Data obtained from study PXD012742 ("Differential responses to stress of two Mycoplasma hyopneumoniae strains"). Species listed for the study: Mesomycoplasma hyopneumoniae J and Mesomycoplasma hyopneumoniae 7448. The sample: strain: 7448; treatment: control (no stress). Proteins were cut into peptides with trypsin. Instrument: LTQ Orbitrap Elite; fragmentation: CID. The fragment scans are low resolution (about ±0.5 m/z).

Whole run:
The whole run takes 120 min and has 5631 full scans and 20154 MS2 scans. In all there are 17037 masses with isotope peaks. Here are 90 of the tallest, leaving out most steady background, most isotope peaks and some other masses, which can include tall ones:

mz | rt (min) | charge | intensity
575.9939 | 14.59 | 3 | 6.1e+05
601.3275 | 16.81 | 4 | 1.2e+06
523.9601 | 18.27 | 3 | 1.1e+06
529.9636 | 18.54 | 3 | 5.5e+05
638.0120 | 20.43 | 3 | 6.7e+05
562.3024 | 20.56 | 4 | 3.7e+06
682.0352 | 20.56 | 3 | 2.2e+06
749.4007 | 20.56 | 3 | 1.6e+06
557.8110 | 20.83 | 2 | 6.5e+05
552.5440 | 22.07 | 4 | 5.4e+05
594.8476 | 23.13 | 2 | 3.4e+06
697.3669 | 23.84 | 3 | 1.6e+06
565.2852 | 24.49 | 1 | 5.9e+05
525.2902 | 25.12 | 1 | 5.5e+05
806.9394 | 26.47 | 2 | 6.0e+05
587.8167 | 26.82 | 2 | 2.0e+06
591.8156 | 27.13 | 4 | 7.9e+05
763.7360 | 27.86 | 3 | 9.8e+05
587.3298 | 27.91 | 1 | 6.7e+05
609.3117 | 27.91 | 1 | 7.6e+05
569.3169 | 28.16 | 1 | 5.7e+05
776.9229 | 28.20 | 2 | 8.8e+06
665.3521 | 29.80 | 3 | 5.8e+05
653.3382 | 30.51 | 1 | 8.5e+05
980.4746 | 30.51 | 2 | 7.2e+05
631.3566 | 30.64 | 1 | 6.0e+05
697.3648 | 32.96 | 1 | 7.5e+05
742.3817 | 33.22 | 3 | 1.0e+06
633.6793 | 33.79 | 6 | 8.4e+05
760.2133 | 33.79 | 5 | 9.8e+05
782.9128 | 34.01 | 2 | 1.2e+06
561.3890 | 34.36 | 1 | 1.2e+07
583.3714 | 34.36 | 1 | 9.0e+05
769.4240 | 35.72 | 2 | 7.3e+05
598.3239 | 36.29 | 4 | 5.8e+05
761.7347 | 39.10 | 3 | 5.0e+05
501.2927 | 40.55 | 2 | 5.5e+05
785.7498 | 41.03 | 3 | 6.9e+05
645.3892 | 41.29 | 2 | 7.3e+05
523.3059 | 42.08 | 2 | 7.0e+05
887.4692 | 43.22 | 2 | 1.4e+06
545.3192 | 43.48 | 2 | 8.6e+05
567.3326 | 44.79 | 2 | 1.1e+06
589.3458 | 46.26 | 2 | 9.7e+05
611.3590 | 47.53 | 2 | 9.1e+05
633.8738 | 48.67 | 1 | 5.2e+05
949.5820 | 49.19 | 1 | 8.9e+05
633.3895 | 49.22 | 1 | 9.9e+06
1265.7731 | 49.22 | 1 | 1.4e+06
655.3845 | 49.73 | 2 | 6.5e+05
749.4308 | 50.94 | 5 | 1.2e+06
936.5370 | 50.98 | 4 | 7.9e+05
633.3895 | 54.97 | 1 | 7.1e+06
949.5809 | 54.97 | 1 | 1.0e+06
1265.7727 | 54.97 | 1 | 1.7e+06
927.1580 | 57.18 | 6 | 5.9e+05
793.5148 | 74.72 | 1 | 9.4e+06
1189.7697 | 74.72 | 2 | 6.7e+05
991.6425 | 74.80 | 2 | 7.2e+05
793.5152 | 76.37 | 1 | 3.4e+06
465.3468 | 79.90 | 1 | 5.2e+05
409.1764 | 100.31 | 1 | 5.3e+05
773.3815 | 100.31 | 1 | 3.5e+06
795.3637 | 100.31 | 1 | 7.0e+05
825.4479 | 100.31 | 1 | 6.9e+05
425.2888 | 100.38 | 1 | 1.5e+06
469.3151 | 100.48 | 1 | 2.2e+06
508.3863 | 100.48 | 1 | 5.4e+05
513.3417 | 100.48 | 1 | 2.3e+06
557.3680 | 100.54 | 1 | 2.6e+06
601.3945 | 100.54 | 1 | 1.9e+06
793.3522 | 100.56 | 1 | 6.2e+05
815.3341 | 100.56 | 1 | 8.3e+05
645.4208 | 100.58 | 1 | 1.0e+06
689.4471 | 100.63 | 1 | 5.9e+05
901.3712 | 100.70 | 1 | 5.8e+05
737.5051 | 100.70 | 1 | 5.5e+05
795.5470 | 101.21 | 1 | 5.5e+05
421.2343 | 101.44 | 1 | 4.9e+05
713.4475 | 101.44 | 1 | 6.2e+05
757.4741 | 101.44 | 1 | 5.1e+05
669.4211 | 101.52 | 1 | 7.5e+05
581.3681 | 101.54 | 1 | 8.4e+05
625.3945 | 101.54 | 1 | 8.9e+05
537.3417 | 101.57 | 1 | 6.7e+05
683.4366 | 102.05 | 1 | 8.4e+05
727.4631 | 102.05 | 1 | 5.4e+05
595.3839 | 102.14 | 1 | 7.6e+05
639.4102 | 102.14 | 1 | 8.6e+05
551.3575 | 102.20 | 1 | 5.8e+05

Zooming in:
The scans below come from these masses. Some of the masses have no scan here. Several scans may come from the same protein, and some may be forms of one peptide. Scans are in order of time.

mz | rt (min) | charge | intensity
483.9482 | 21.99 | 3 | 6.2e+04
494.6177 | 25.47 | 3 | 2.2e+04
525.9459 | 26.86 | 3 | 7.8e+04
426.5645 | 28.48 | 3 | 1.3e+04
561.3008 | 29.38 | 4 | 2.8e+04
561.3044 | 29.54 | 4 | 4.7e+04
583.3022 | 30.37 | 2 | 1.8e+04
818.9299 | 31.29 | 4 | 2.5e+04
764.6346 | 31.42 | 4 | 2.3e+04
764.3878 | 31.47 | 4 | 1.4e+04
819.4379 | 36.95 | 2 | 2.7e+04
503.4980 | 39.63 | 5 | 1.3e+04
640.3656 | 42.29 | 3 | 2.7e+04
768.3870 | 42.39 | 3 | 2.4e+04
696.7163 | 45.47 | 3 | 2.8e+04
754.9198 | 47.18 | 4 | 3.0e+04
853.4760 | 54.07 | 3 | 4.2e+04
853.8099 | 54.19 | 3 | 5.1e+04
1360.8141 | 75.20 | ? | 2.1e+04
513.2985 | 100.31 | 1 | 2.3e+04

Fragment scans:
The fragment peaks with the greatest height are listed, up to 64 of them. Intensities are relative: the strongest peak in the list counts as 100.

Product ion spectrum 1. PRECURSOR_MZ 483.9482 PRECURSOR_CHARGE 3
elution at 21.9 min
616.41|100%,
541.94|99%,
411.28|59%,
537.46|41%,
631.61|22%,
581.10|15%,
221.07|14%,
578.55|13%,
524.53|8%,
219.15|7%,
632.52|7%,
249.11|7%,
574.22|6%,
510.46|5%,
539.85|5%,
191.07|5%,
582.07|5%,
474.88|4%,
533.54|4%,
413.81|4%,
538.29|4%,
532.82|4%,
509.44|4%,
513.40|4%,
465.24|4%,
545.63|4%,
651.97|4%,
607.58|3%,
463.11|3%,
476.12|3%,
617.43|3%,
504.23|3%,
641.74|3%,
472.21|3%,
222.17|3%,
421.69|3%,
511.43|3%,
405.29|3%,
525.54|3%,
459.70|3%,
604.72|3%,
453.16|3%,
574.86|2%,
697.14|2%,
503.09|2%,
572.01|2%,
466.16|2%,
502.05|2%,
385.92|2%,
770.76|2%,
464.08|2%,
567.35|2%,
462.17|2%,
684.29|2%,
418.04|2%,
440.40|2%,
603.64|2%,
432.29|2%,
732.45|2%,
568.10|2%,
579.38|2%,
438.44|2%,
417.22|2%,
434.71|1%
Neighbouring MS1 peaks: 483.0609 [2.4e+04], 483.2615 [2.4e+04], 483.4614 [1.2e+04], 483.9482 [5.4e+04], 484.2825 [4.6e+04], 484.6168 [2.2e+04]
Annotated peaks:
| m/z | ion |
|---|---|
| 191.07 | a(2) |
| 219.15 | b(2) |
| 385.92 | y(8)(2+) |
| 411.28 | y(12)(3+) or b(4)-H2O |
| 616.41 | y(6) |
| 617.43 | y(6)+i |
Suggested sequence: FAPLHNPGALATIK
Estimated confidence: 0.90
Runners-up: none in contention

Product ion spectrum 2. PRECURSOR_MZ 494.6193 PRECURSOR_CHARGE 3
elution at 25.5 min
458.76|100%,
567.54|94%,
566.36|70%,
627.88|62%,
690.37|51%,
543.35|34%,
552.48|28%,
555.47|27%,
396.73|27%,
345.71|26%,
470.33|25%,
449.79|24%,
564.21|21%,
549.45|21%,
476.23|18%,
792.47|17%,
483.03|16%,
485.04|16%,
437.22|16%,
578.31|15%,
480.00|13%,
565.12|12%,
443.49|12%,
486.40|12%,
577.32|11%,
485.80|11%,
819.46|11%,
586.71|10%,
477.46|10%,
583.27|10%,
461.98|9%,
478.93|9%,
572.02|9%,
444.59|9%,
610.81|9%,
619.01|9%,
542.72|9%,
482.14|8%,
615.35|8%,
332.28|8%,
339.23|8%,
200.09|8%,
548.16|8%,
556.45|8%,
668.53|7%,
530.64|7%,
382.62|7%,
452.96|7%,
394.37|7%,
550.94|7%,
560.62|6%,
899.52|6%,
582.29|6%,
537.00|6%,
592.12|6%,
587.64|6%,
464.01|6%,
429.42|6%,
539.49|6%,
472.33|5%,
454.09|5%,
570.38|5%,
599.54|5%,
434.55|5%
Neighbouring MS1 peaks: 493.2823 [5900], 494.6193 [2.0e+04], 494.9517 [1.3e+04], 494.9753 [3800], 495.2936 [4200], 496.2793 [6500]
Annotated peaks:
| m/z | ion |
|---|---|
| 200.09 | a(2) |
| 332.28 | b(6)(2+) |
| 339.23 | b(3)-NH3 |
| 345.71 | y(6)(2+) |
| 396.73 | b(7)(2+) |
| 449.79 | y(8)-H2O(2+) |
| 458.76 | y(8)(2+) |
| 470.33 | b(8)(2+) |
| 486.40 | y(4) |
| 543.35 | y(5) |
| 566.36 | b(5) |
| 619.01 | y(11)-H2O(2+) |
| 627.88 | y(11)(2+) |
| 668.53 | b(12)(2+) |
| 690.37 | y(6) |
| 792.47 | b(7) |
| 819.46 | y(7) |
Suggested sequence: NLKPIPEFGPIEK
Estimated confidence: 0.99
Runners-up: none in contention

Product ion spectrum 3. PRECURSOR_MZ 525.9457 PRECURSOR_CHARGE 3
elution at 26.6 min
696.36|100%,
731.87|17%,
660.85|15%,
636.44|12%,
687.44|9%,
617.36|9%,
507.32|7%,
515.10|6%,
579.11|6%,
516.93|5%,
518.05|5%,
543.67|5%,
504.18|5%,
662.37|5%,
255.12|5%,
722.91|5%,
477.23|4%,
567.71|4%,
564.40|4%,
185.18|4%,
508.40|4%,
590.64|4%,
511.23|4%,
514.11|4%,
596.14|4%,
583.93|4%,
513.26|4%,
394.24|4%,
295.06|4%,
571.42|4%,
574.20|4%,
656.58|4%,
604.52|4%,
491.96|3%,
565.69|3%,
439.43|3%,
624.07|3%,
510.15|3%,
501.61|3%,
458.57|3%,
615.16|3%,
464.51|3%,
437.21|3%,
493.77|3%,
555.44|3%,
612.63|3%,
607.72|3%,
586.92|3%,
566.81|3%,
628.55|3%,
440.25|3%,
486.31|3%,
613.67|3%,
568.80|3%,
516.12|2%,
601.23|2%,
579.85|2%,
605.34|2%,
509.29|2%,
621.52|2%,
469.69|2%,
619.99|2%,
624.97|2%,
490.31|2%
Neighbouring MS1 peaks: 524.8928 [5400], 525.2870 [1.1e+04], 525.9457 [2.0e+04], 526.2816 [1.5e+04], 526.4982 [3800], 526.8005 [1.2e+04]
Annotated peaks:
| m/z | ion |
|---|---|
| 185.18 | b(2) |
| 490.31 | b(5) |
| 617.36 | y(11)(2+) |
| 660.85 | y(12)(2+) |
| 687.44 | y(13)-H2O(2+) |
| 696.36 | y(13)(2+) |
| 731.87 | y(14)(2+) |
Suggested sequence: LAASFDTAFHGTIPK
Estimated confidence: 0.99
Runners-up: none in contention

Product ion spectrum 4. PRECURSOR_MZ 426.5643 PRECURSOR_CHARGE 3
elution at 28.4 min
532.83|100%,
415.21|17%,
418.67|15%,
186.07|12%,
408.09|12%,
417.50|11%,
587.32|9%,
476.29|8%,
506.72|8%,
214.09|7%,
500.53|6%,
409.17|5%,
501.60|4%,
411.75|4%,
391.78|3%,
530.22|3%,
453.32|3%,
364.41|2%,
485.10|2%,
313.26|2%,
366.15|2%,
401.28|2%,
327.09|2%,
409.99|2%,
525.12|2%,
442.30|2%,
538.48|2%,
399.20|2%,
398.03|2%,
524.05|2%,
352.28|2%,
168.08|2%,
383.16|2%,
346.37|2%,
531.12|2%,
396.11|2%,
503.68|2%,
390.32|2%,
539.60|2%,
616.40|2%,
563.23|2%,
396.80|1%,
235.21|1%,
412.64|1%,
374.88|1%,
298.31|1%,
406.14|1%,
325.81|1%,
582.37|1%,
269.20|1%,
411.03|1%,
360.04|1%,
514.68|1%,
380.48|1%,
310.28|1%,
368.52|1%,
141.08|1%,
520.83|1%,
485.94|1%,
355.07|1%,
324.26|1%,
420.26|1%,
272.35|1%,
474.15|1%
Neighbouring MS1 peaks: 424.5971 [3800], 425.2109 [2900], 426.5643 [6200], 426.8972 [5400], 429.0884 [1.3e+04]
Annotated peaks:
| m/z | ion |
|---|---|
| 186.07 | a(2) |
| 214.09 | b(2) |
| 327.09 | b(3) |
| 418.67 | y(6)(2+) |
| 476.29 | y(7)(2+) |
| 532.83 | y(8)(2+) |
Suggested sequence: NVLDFRFNPR
Estimated confidence: 0.95
Runners-up: none in contention

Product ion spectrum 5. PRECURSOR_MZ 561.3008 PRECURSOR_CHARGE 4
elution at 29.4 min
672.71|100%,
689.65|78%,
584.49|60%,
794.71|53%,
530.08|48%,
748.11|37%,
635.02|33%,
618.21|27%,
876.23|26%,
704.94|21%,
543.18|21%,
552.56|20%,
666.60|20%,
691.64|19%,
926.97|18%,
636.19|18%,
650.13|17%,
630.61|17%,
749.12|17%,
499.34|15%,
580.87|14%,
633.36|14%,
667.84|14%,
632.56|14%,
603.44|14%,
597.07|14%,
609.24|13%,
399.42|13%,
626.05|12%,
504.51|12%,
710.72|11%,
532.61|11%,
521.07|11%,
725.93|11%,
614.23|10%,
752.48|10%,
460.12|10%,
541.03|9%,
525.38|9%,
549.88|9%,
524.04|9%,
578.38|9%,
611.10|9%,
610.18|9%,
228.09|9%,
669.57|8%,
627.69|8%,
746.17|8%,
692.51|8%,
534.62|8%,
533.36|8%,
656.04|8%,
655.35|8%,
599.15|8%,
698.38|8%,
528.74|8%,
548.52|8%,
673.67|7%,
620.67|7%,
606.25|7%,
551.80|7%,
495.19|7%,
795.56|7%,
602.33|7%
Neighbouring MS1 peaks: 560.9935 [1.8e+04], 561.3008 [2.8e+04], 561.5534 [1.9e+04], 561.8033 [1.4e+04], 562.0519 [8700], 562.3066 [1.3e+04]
Annotated peaks:
| m/z | ion |
|---|---|
| 228.09 | b(2) |
| 460.12 | y(12)(3+) |
| 530.08 | y(14)(3+) |
| 532.61 | y(9)(2+) |
| 584.49 | y(15)(3+) |
| 597.07 | y(10)(2+) |
| 632.56 | y(11)(2+) |
| 655.35 | b(5) |
| 672.71 | y(17)(3+) |
| 689.65 | y(12)(2+) |
| 746.17 | y(13)(2+) |
| 752.48 | b(6) |
| 794.71 | y(14)(2+) |
| 876.23 | y(15)(2+) |
| 926.97 | y(16)(2+) |
Suggested sequence: INYTYPINAEIADKYGIRK
Estimated confidence: 0.99
Runners-up: none in contention

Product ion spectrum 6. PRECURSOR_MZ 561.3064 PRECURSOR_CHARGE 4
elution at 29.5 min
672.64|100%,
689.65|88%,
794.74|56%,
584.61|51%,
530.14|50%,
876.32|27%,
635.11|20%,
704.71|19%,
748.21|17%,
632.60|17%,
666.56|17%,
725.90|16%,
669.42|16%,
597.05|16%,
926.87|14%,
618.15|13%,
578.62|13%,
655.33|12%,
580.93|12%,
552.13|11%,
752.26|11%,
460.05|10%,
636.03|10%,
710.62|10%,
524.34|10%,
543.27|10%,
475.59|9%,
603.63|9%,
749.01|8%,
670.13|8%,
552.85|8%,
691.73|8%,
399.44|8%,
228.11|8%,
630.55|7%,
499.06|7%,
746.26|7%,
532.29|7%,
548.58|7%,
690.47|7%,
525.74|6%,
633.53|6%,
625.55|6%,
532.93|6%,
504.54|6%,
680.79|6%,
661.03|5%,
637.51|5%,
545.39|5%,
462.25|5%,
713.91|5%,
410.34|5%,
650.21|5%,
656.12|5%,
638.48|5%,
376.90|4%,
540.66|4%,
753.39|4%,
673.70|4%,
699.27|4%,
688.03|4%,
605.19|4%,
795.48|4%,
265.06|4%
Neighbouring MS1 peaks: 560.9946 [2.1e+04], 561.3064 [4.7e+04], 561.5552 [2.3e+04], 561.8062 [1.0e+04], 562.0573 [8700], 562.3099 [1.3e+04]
The same precursor as scan 5 and at about the same time. Shared peaks include scan 5's y(11)(2+), y(12)(2+), y(12)(3+), y(14)(2+), y(14)(3+), y(15)(3+), y(16)(2+) and y(17)(3+).
Annotated peaks:
| m/z | ion |
|---|---|
| 228.11 | b(2) |
| 460.05 | y(12)(3+) |
| 525.74 | b(9)(2+) |
| 530.14 | y(14)(3+) |
| 532.29 | y(9)(2+) |
| 584.61 | y(15)(3+) |
| 597.05 | y(10)(2+) |
| 618.15 | y(16)(3+) or y(5)-H2O |
| 632.60 | y(11)(2+) |
| 655.33 | b(5) |
| 672.64 | y(17)(3+) |
| 689.65 | y(12)(2+) |
| 710.62 | y(18)(3+) |
| 752.26 | b(6) |
| 753.39 | b(6)+i |
| 794.74 | y(14)(2+) |
| 876.32 | y(15)(2+) or b(15)-H2O(2+) |
| 926.87 | y(16)(2+) |
Suggested sequence: INYTYPINAEIADKYGIRK
Estimated confidence: 0.99
Runners-up: none in contention

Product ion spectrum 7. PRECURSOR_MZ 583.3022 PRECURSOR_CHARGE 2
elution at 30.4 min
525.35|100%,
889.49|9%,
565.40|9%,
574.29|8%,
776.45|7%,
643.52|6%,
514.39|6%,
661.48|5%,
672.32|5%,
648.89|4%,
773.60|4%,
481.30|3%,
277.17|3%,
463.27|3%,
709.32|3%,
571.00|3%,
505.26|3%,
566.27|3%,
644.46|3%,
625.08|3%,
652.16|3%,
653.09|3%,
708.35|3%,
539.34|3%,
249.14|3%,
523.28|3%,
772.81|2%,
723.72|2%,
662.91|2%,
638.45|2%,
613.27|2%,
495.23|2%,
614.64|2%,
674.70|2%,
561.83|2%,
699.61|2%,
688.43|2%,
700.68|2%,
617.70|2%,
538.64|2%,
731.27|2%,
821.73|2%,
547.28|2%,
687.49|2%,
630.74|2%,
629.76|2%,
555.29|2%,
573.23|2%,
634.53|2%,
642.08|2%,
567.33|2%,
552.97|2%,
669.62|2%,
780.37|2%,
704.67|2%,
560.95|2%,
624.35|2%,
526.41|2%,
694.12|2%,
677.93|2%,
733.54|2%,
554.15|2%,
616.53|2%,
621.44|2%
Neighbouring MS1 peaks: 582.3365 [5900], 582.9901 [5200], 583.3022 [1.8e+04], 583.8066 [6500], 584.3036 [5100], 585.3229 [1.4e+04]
Annotated peaks:
| m/z | ion |
|---|---|
| 249.14 | a(2) |
| 277.17 | b(2) |
| 505.26 | b(4) |
| 514.39 | y(5) |
| 661.48 | y(6) |
| 709.32 | b(6) |
| 776.45 | y(7) |
| 889.49 | y(8) |
Suggested sequence: YLIDFGANPR
Estimated confidence: 0.99
Runners-up: none in contention

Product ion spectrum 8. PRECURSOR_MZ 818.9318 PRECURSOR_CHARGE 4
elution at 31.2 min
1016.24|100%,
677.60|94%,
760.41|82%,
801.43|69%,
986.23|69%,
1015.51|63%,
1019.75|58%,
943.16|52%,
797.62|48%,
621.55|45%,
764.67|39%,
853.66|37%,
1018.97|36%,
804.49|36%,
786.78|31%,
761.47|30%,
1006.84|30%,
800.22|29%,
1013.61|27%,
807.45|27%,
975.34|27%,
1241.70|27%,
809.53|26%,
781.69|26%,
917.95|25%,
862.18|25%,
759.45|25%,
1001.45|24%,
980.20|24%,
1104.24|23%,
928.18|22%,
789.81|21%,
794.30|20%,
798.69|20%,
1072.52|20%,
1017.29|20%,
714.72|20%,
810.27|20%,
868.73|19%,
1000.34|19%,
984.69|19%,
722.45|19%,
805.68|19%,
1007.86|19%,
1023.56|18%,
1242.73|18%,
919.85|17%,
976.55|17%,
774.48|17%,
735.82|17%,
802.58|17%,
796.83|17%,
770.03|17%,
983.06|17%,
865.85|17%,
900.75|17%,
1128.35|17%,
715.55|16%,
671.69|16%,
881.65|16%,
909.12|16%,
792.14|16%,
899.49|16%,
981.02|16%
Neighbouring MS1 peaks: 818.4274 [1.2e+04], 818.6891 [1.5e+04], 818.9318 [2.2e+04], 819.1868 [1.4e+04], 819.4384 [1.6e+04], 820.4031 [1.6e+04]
Annotated peaks: nothing assigned
Suggested sequence: not identified

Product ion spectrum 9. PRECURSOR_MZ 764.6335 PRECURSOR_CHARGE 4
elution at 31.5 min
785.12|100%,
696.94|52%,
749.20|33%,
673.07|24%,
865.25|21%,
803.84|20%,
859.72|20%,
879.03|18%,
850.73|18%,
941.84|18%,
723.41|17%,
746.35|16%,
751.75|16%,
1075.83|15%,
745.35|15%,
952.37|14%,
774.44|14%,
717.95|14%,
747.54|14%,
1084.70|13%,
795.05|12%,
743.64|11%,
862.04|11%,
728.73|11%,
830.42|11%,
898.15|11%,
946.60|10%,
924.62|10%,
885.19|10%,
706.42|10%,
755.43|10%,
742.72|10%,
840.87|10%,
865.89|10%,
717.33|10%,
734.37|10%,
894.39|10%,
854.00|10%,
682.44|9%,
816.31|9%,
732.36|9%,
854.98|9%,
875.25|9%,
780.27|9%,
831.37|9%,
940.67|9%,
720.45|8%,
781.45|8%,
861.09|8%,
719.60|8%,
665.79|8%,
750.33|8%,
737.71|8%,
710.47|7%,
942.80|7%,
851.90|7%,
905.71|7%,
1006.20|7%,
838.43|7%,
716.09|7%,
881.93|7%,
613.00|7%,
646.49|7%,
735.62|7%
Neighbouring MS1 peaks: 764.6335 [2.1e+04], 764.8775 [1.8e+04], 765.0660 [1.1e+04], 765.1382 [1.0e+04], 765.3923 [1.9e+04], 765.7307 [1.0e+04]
Annotated peaks:
| m/z | ion |
|---|---|
| 646.49 | y(6) |
| 720.45 | b(6) |
| 774.44 | y(7) |
| 795.05 | y(14)(2+) |
| 830.42 | b(7)-H2O |
| 1084.70 | b(18)(2+) |
Suggested sequence: ISYLENKFNDLEEEKNNSIQNAVSQK via the M+1 peak
Estimated confidence: 0.40
Runners-up: ISYLENKFN[Deamidated]DLEEEKNNSIQNAVSQK (0.20); ISYLEN[Deamidated]KFNDLEEEKNNSIQNAVSQK (0.05)

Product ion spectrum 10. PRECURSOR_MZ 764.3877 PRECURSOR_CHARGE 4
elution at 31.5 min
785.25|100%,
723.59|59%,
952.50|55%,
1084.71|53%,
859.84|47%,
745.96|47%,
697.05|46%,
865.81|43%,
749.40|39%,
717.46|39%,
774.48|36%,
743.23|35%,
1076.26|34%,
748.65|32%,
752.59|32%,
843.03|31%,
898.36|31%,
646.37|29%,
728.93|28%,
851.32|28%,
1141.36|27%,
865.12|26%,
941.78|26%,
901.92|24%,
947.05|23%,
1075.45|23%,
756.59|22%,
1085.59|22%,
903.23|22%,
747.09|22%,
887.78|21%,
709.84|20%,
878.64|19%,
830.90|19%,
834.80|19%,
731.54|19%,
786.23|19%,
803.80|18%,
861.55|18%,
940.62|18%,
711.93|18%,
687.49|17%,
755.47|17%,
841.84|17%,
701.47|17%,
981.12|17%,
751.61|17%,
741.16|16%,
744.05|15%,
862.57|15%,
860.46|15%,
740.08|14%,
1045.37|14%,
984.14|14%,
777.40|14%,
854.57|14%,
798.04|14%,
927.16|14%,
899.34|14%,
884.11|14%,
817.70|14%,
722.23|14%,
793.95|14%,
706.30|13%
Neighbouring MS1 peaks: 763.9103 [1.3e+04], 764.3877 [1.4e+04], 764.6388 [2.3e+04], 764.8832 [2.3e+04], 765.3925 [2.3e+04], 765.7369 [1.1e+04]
Annotated peaks:
| m/z | ion |
|---|---|
| 646.37 | y(6) |
| 723.59 | b(18)(3+) |
| 774.48 | y(7) |
| 859.84 | y(15)(2+) |
| 865.81 | b(22)(3+) |
| 927.16 | b(15)(2+) |
| 952.50 | y(24)(3+) |
| 984.14 | b(16)(2+) |
| 1084.71 | b(18)(2+) |
| 1141.36 | b(19)(2+) |
Suggested sequence: ISYLENKFNDLEEEKNNSIQNAVSQK
Estimated confidence: 0.99
Runners-up: none in contention

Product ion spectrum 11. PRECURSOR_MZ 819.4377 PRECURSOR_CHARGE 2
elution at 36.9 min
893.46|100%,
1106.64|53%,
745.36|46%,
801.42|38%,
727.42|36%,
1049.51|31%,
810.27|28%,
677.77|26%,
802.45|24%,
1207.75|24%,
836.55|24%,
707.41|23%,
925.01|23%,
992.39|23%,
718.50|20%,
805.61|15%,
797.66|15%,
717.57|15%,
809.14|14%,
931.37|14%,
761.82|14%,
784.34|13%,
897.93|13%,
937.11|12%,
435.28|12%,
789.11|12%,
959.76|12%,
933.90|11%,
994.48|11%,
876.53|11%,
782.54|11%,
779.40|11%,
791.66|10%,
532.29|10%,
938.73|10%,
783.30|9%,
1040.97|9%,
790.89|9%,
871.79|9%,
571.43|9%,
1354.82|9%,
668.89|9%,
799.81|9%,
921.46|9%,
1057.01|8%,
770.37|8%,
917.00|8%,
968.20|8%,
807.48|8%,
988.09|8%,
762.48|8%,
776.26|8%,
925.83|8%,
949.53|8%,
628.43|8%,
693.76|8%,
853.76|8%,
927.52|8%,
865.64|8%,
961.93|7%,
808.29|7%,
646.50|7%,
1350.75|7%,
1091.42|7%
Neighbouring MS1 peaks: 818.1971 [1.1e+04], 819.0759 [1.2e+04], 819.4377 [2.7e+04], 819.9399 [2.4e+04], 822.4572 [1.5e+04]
Annotated peaks:
| m/z | ion |
|---|---|
| 435.28 | y(3) |
| 532.29 | b(5) |
| 571.43 | b(6)-H2O |
| 628.43 | b(7)-H2O |
| 646.50 | b(7) |
| 707.41 | y(6) |
| 727.42 | y(14)(2+) or b(8)-H2O |
| 745.36 | b(8) |
| 784.34 | b(9)-H2O or y(15)(2+) |
| 836.55 | y(7) |
| 893.46 | y(8) |
| 931.37 | b(10) |
| 992.39 | y(9) |
| 1049.51 | y(10) |
| 1106.64 | y(11) |
| 1207.75 | y(12) |
| 1350.75 | b(14) |
| 1354.82 | y(13) |
Suggested sequence: ALVFTGGVGENSAFIR
Estimated confidence: 0.99
Runners-up: none in contention

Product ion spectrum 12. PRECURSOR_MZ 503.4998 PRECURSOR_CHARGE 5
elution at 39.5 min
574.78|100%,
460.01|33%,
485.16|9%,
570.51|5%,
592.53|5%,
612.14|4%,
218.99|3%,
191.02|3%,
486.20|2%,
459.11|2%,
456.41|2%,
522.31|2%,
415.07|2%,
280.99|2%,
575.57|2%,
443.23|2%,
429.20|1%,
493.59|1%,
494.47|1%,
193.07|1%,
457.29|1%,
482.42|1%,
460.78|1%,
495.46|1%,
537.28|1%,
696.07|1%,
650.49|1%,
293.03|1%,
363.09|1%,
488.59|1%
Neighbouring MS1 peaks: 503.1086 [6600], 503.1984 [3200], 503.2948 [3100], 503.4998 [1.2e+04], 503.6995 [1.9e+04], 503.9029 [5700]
Annotated peaks:
| m/z | ion |
|---|---|
| 191.02 | a(2) |
| 218.99 | b(2) |
| 612.14 | y(18)(3+) |
Suggested sequence: FAPLHNPGALATIKAVKELIPNAK
Estimated confidence: 0.60
Runners-up: none in contention

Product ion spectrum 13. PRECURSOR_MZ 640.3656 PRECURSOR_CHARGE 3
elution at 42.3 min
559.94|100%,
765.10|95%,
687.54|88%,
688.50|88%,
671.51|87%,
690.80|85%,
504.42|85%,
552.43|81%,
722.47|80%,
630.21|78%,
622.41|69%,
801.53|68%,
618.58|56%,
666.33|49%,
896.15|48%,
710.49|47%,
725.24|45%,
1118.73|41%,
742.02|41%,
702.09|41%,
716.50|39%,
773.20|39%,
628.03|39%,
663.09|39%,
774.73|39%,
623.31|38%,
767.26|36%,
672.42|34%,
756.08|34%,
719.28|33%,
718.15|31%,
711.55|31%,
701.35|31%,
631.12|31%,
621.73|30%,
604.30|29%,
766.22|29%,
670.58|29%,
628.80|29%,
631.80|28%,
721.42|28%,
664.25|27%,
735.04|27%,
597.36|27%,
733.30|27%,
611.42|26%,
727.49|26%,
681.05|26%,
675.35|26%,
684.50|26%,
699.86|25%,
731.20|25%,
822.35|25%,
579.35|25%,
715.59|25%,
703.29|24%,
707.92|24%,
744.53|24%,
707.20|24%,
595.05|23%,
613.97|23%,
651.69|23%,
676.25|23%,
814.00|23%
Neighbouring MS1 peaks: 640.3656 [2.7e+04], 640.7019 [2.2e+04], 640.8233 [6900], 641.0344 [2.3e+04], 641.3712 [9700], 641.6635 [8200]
Annotated peaks:
| m/z | ion |
|---|---|
| 559.94 | y(9)(2+) |
| 702.09 | b(12)(2+) |
| 716.50 | y(12)(2+) |
| 765.10 | y(13)(2+) |
| 801.53 | b(7) |
| 896.15 | y(15)(2+) |
| 1118.73 | y(9) |
Suggested sequence: KFDPSILPDYIIELKK
Estimated confidence: 0.99
Runners-up: none in contention

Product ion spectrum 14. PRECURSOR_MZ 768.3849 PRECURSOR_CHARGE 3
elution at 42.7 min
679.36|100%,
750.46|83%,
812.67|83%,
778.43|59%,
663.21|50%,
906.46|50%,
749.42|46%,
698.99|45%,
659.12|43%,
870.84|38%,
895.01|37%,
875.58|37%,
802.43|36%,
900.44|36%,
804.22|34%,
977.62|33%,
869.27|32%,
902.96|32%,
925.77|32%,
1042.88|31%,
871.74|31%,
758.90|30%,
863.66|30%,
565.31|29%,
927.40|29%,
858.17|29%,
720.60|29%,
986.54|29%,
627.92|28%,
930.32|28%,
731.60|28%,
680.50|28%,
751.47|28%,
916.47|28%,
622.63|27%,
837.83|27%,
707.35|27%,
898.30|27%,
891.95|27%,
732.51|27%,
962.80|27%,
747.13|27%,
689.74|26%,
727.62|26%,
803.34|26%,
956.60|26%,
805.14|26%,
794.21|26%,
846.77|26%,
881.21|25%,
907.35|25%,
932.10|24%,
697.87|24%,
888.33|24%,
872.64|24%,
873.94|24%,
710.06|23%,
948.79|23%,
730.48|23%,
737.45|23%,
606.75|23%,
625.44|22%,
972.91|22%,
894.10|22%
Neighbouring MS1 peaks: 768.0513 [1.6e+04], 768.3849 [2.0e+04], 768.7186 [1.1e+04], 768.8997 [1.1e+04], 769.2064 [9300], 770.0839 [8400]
Annotated peaks:
| m/z | ion |
|---|---|
| 565.31 | y(4) |
| 606.75 | b(10)(2+) |
| 659.12 | y(11)(2+) |
| 663.21 | b(11)(2+) |
| 679.36 | y(5) |
| 680.50 | y(5)+i |
| 698.99 | b(12)(2+) |
| 707.35 | b(6)-NH3 or y(12)-H2O(2+) |
| 778.43 | y(6) |
| 812.67 | b(14)(2+) |
| 906.46 | y(7) |
| 907.35 | y(7)+i |
| 977.62 | y(8) |
| 986.54 | b(8) |
| 1042.88 | y(17)(2+) |
Suggested sequence: FASDFRFDPELAQVNINYR via the M+1 peak
Estimated confidence: 0.99
Runners-up: none in contention

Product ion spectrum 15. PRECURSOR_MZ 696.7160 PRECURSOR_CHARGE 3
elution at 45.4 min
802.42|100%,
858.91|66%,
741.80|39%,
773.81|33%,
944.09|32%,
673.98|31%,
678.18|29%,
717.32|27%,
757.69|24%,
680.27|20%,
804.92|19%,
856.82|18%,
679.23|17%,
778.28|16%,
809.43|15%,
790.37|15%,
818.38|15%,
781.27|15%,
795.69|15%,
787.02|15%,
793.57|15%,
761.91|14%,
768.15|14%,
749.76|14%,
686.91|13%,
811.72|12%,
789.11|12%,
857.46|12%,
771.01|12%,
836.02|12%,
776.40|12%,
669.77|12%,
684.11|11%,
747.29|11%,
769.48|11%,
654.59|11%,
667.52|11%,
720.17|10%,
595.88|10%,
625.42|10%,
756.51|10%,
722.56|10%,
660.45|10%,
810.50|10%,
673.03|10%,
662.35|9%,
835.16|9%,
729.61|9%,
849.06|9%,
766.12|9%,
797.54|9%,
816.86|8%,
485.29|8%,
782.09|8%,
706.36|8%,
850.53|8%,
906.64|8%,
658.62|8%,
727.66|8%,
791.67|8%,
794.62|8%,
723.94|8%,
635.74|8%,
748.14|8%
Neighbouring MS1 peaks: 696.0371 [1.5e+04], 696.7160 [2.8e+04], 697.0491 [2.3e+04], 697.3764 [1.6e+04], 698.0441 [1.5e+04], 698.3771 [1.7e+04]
Annotated peaks:
| m/z | ion |
|---|---|
| 485.29 | b(5) |
| 595.88 | y(11)(2+) |
| 673.98 | y(13)(2+) |
| 773.81 | y(15)(2+) |
| 802.42 | y(16)(2+) |
| 836.02 | b(17)(2+) |
| 858.91 | y(17)(2+) |
| 906.64 | y(18)-H2O(2+) |
| 944.09 | y(19)(2+) |
Suggested sequence: NSGLLGLSGVSSDLRDVISAK
Estimated confidence: 0.90
Runners-up: none in contention

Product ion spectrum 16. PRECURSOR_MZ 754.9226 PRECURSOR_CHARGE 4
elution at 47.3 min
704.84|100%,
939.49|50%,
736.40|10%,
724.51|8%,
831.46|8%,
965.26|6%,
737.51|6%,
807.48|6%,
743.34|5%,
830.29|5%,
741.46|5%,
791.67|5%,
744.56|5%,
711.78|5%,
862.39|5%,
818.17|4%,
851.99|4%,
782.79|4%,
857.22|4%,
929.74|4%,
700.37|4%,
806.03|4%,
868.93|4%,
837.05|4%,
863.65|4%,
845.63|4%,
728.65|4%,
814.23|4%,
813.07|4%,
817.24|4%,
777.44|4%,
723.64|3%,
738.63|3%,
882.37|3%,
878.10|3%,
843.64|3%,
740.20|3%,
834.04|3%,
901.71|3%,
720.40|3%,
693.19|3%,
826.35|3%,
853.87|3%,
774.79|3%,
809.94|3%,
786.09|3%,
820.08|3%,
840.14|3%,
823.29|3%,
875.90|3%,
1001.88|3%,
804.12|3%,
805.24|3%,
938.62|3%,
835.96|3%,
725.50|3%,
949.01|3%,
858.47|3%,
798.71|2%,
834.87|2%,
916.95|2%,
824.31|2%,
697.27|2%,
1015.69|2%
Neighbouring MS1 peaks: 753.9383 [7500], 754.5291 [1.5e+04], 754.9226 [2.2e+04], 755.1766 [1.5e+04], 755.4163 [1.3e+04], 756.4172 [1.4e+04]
Annotated peaks: nothing assigned
Suggested sequence: not identified

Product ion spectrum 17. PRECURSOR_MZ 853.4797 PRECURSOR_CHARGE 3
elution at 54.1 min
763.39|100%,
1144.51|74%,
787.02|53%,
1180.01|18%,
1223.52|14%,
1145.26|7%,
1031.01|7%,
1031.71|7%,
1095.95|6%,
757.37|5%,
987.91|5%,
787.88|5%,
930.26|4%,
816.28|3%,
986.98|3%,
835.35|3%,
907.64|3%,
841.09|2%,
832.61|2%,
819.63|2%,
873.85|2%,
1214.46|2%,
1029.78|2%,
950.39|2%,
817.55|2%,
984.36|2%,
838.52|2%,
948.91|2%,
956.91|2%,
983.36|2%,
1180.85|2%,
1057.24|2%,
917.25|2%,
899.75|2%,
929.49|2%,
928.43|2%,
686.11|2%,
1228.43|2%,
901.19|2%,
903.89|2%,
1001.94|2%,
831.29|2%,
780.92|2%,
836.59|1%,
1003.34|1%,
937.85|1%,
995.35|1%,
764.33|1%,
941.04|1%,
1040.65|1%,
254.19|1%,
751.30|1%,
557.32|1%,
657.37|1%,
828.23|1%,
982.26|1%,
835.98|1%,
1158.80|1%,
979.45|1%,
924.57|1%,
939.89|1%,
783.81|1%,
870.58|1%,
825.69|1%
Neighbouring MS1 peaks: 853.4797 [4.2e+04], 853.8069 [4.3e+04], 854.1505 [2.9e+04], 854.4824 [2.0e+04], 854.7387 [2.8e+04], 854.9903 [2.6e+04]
Annotated peaks:
| m/z | ion |
|---|---|
| 763.39 | y(20)(3+) |
| 787.02 | y(21)(3+) |
| 816.28 | y(14)(2+) |
| 873.85 | y(15)(2+) |
| 930.26 | y(16)(2+) |
| 987.91 | y(17)(2+) |
| 1031.01 | y(18)(2+) |
| 1095.95 | y(19)(2+) |
| 1144.51 | y(20)(2+) |
| 1180.01 | y(21)(2+) |
| 1223.52 | y(22)(2+) |
Suggested sequence: ISAPESDLDIFVIKTNEELLIAK
Estimated confidence: 0.98
Runners-up: none in contention

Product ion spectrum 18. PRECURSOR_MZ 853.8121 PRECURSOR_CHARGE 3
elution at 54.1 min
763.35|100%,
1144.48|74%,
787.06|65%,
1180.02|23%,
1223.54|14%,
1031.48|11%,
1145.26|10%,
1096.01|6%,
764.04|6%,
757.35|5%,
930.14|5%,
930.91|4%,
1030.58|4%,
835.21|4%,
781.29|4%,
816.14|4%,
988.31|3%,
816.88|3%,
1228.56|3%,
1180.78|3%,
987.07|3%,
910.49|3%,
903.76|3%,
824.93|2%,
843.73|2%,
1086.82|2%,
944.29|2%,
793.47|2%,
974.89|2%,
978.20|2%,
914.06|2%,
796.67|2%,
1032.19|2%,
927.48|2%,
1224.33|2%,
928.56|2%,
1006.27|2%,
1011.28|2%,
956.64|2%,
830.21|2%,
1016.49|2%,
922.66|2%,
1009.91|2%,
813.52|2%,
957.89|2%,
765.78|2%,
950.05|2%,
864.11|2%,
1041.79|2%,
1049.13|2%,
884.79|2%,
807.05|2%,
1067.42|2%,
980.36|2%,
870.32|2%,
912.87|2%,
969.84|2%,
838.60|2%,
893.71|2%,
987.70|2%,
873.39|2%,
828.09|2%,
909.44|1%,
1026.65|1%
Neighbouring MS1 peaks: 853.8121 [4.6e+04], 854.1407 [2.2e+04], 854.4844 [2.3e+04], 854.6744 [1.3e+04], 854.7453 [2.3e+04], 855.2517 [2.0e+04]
Annotated peaks:
| m/z | ion |
|---|---|
| 763.35 | y(20)(3+) |
| 787.06 | y(21)(3+) |
| 910.49 | b(9)-H2O |
| 930.14 | y(16)(2+) |
| 1030.58 | y(9) |
| 1031.48 | y(18)(2+) |
| 1144.48 | y(20)(2+) |
| 1180.02 | y(21)(2+) |
| 1223.54 | y(22)(2+) |
Suggested sequence: ISAPESDLDIFVIKTNEELLIAK via the M+1 peak
Estimated confidence: 0.90
Runners-up: ISAPESDLDIFVIKTN[Deamidated]EELLIAK (0.05)

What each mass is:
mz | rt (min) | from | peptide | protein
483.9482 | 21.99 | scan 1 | FAPLHNPGALATIK | ackA
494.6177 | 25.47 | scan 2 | NLKPIPEFGPIEK | ackA
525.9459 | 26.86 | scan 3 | LAASFDTAFHGTIPK | ackA
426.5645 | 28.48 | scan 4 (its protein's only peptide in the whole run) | NVLDFRFNPR | dnaN (rests on one peptide)
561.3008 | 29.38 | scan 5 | INYTYPINAEIADKYGIRK | ackA
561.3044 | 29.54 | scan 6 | INYTYPINAEIADKYGIRK | ackA
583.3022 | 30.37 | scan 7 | YLIDFGANPR | Phosphotriesterase-related protein (Q4A7Z1)
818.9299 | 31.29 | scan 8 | unknown | -
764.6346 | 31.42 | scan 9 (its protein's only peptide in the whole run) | ISYLENKFNDLEEEKNNSIQNAVSQK via the M+1 peak (only a guess) | DUF2130 domain-containing protein (Q4A8R8), if the peptide is right (rests on one peptide)
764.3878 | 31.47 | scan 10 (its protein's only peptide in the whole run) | ISYLENKFNDLEEEKNNSIQNAVSQK | DUF2130 domain-containing protein (Q4A8R8) (rests on one peptide)
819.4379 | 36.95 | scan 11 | ALVFTGGVGENSAFIR | ackA
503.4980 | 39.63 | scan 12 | FAPLHNPGALATIKAVKELIPNAK (uncertain) | ackA, if the peptide is right
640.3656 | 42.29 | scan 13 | KFDPSILPDYIIELKK | Phosphotriesterase-related protein (Q4A7Z1)
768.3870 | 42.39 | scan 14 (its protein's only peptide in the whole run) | FASDFRFDPELAQVNINYR via the M+1 peak | dnaN (rests on one peptide)
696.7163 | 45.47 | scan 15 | NSGLLGLSGVSSDLRDVISAK | ackA
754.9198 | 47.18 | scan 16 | unknown | -
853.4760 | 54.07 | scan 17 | ISAPESDLDIFVIKTNEELLIAK | ackA
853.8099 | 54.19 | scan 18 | ISAPESDLDIFVIKTNEELLIAK via the M+1 peak | ackA
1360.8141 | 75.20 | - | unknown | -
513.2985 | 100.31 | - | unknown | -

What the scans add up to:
- Scans 1, 2, 3, 5, 6, 11, 15, 17 and 18: 7 peptides of Acetate kinase (ackA, Q4A7L5). These scans cover residues 118-131, 142-175, 268-288, 323-338 and 359-394 of its 402 residues. Scan 12 may belong here too.
- Scans 4 and 14: 2 peptides of DNA polymerase III beta subunit (dnaN, Q4A910). These scans cover residues 307-335 of its 378 residues.
- Scans 7 and 13: 2 peptides of Phosphotriesterase-related protein (MHP7448_0377, Q4A7Z1). These scans cover residues 197-206 and 331-346 of its 350 residues.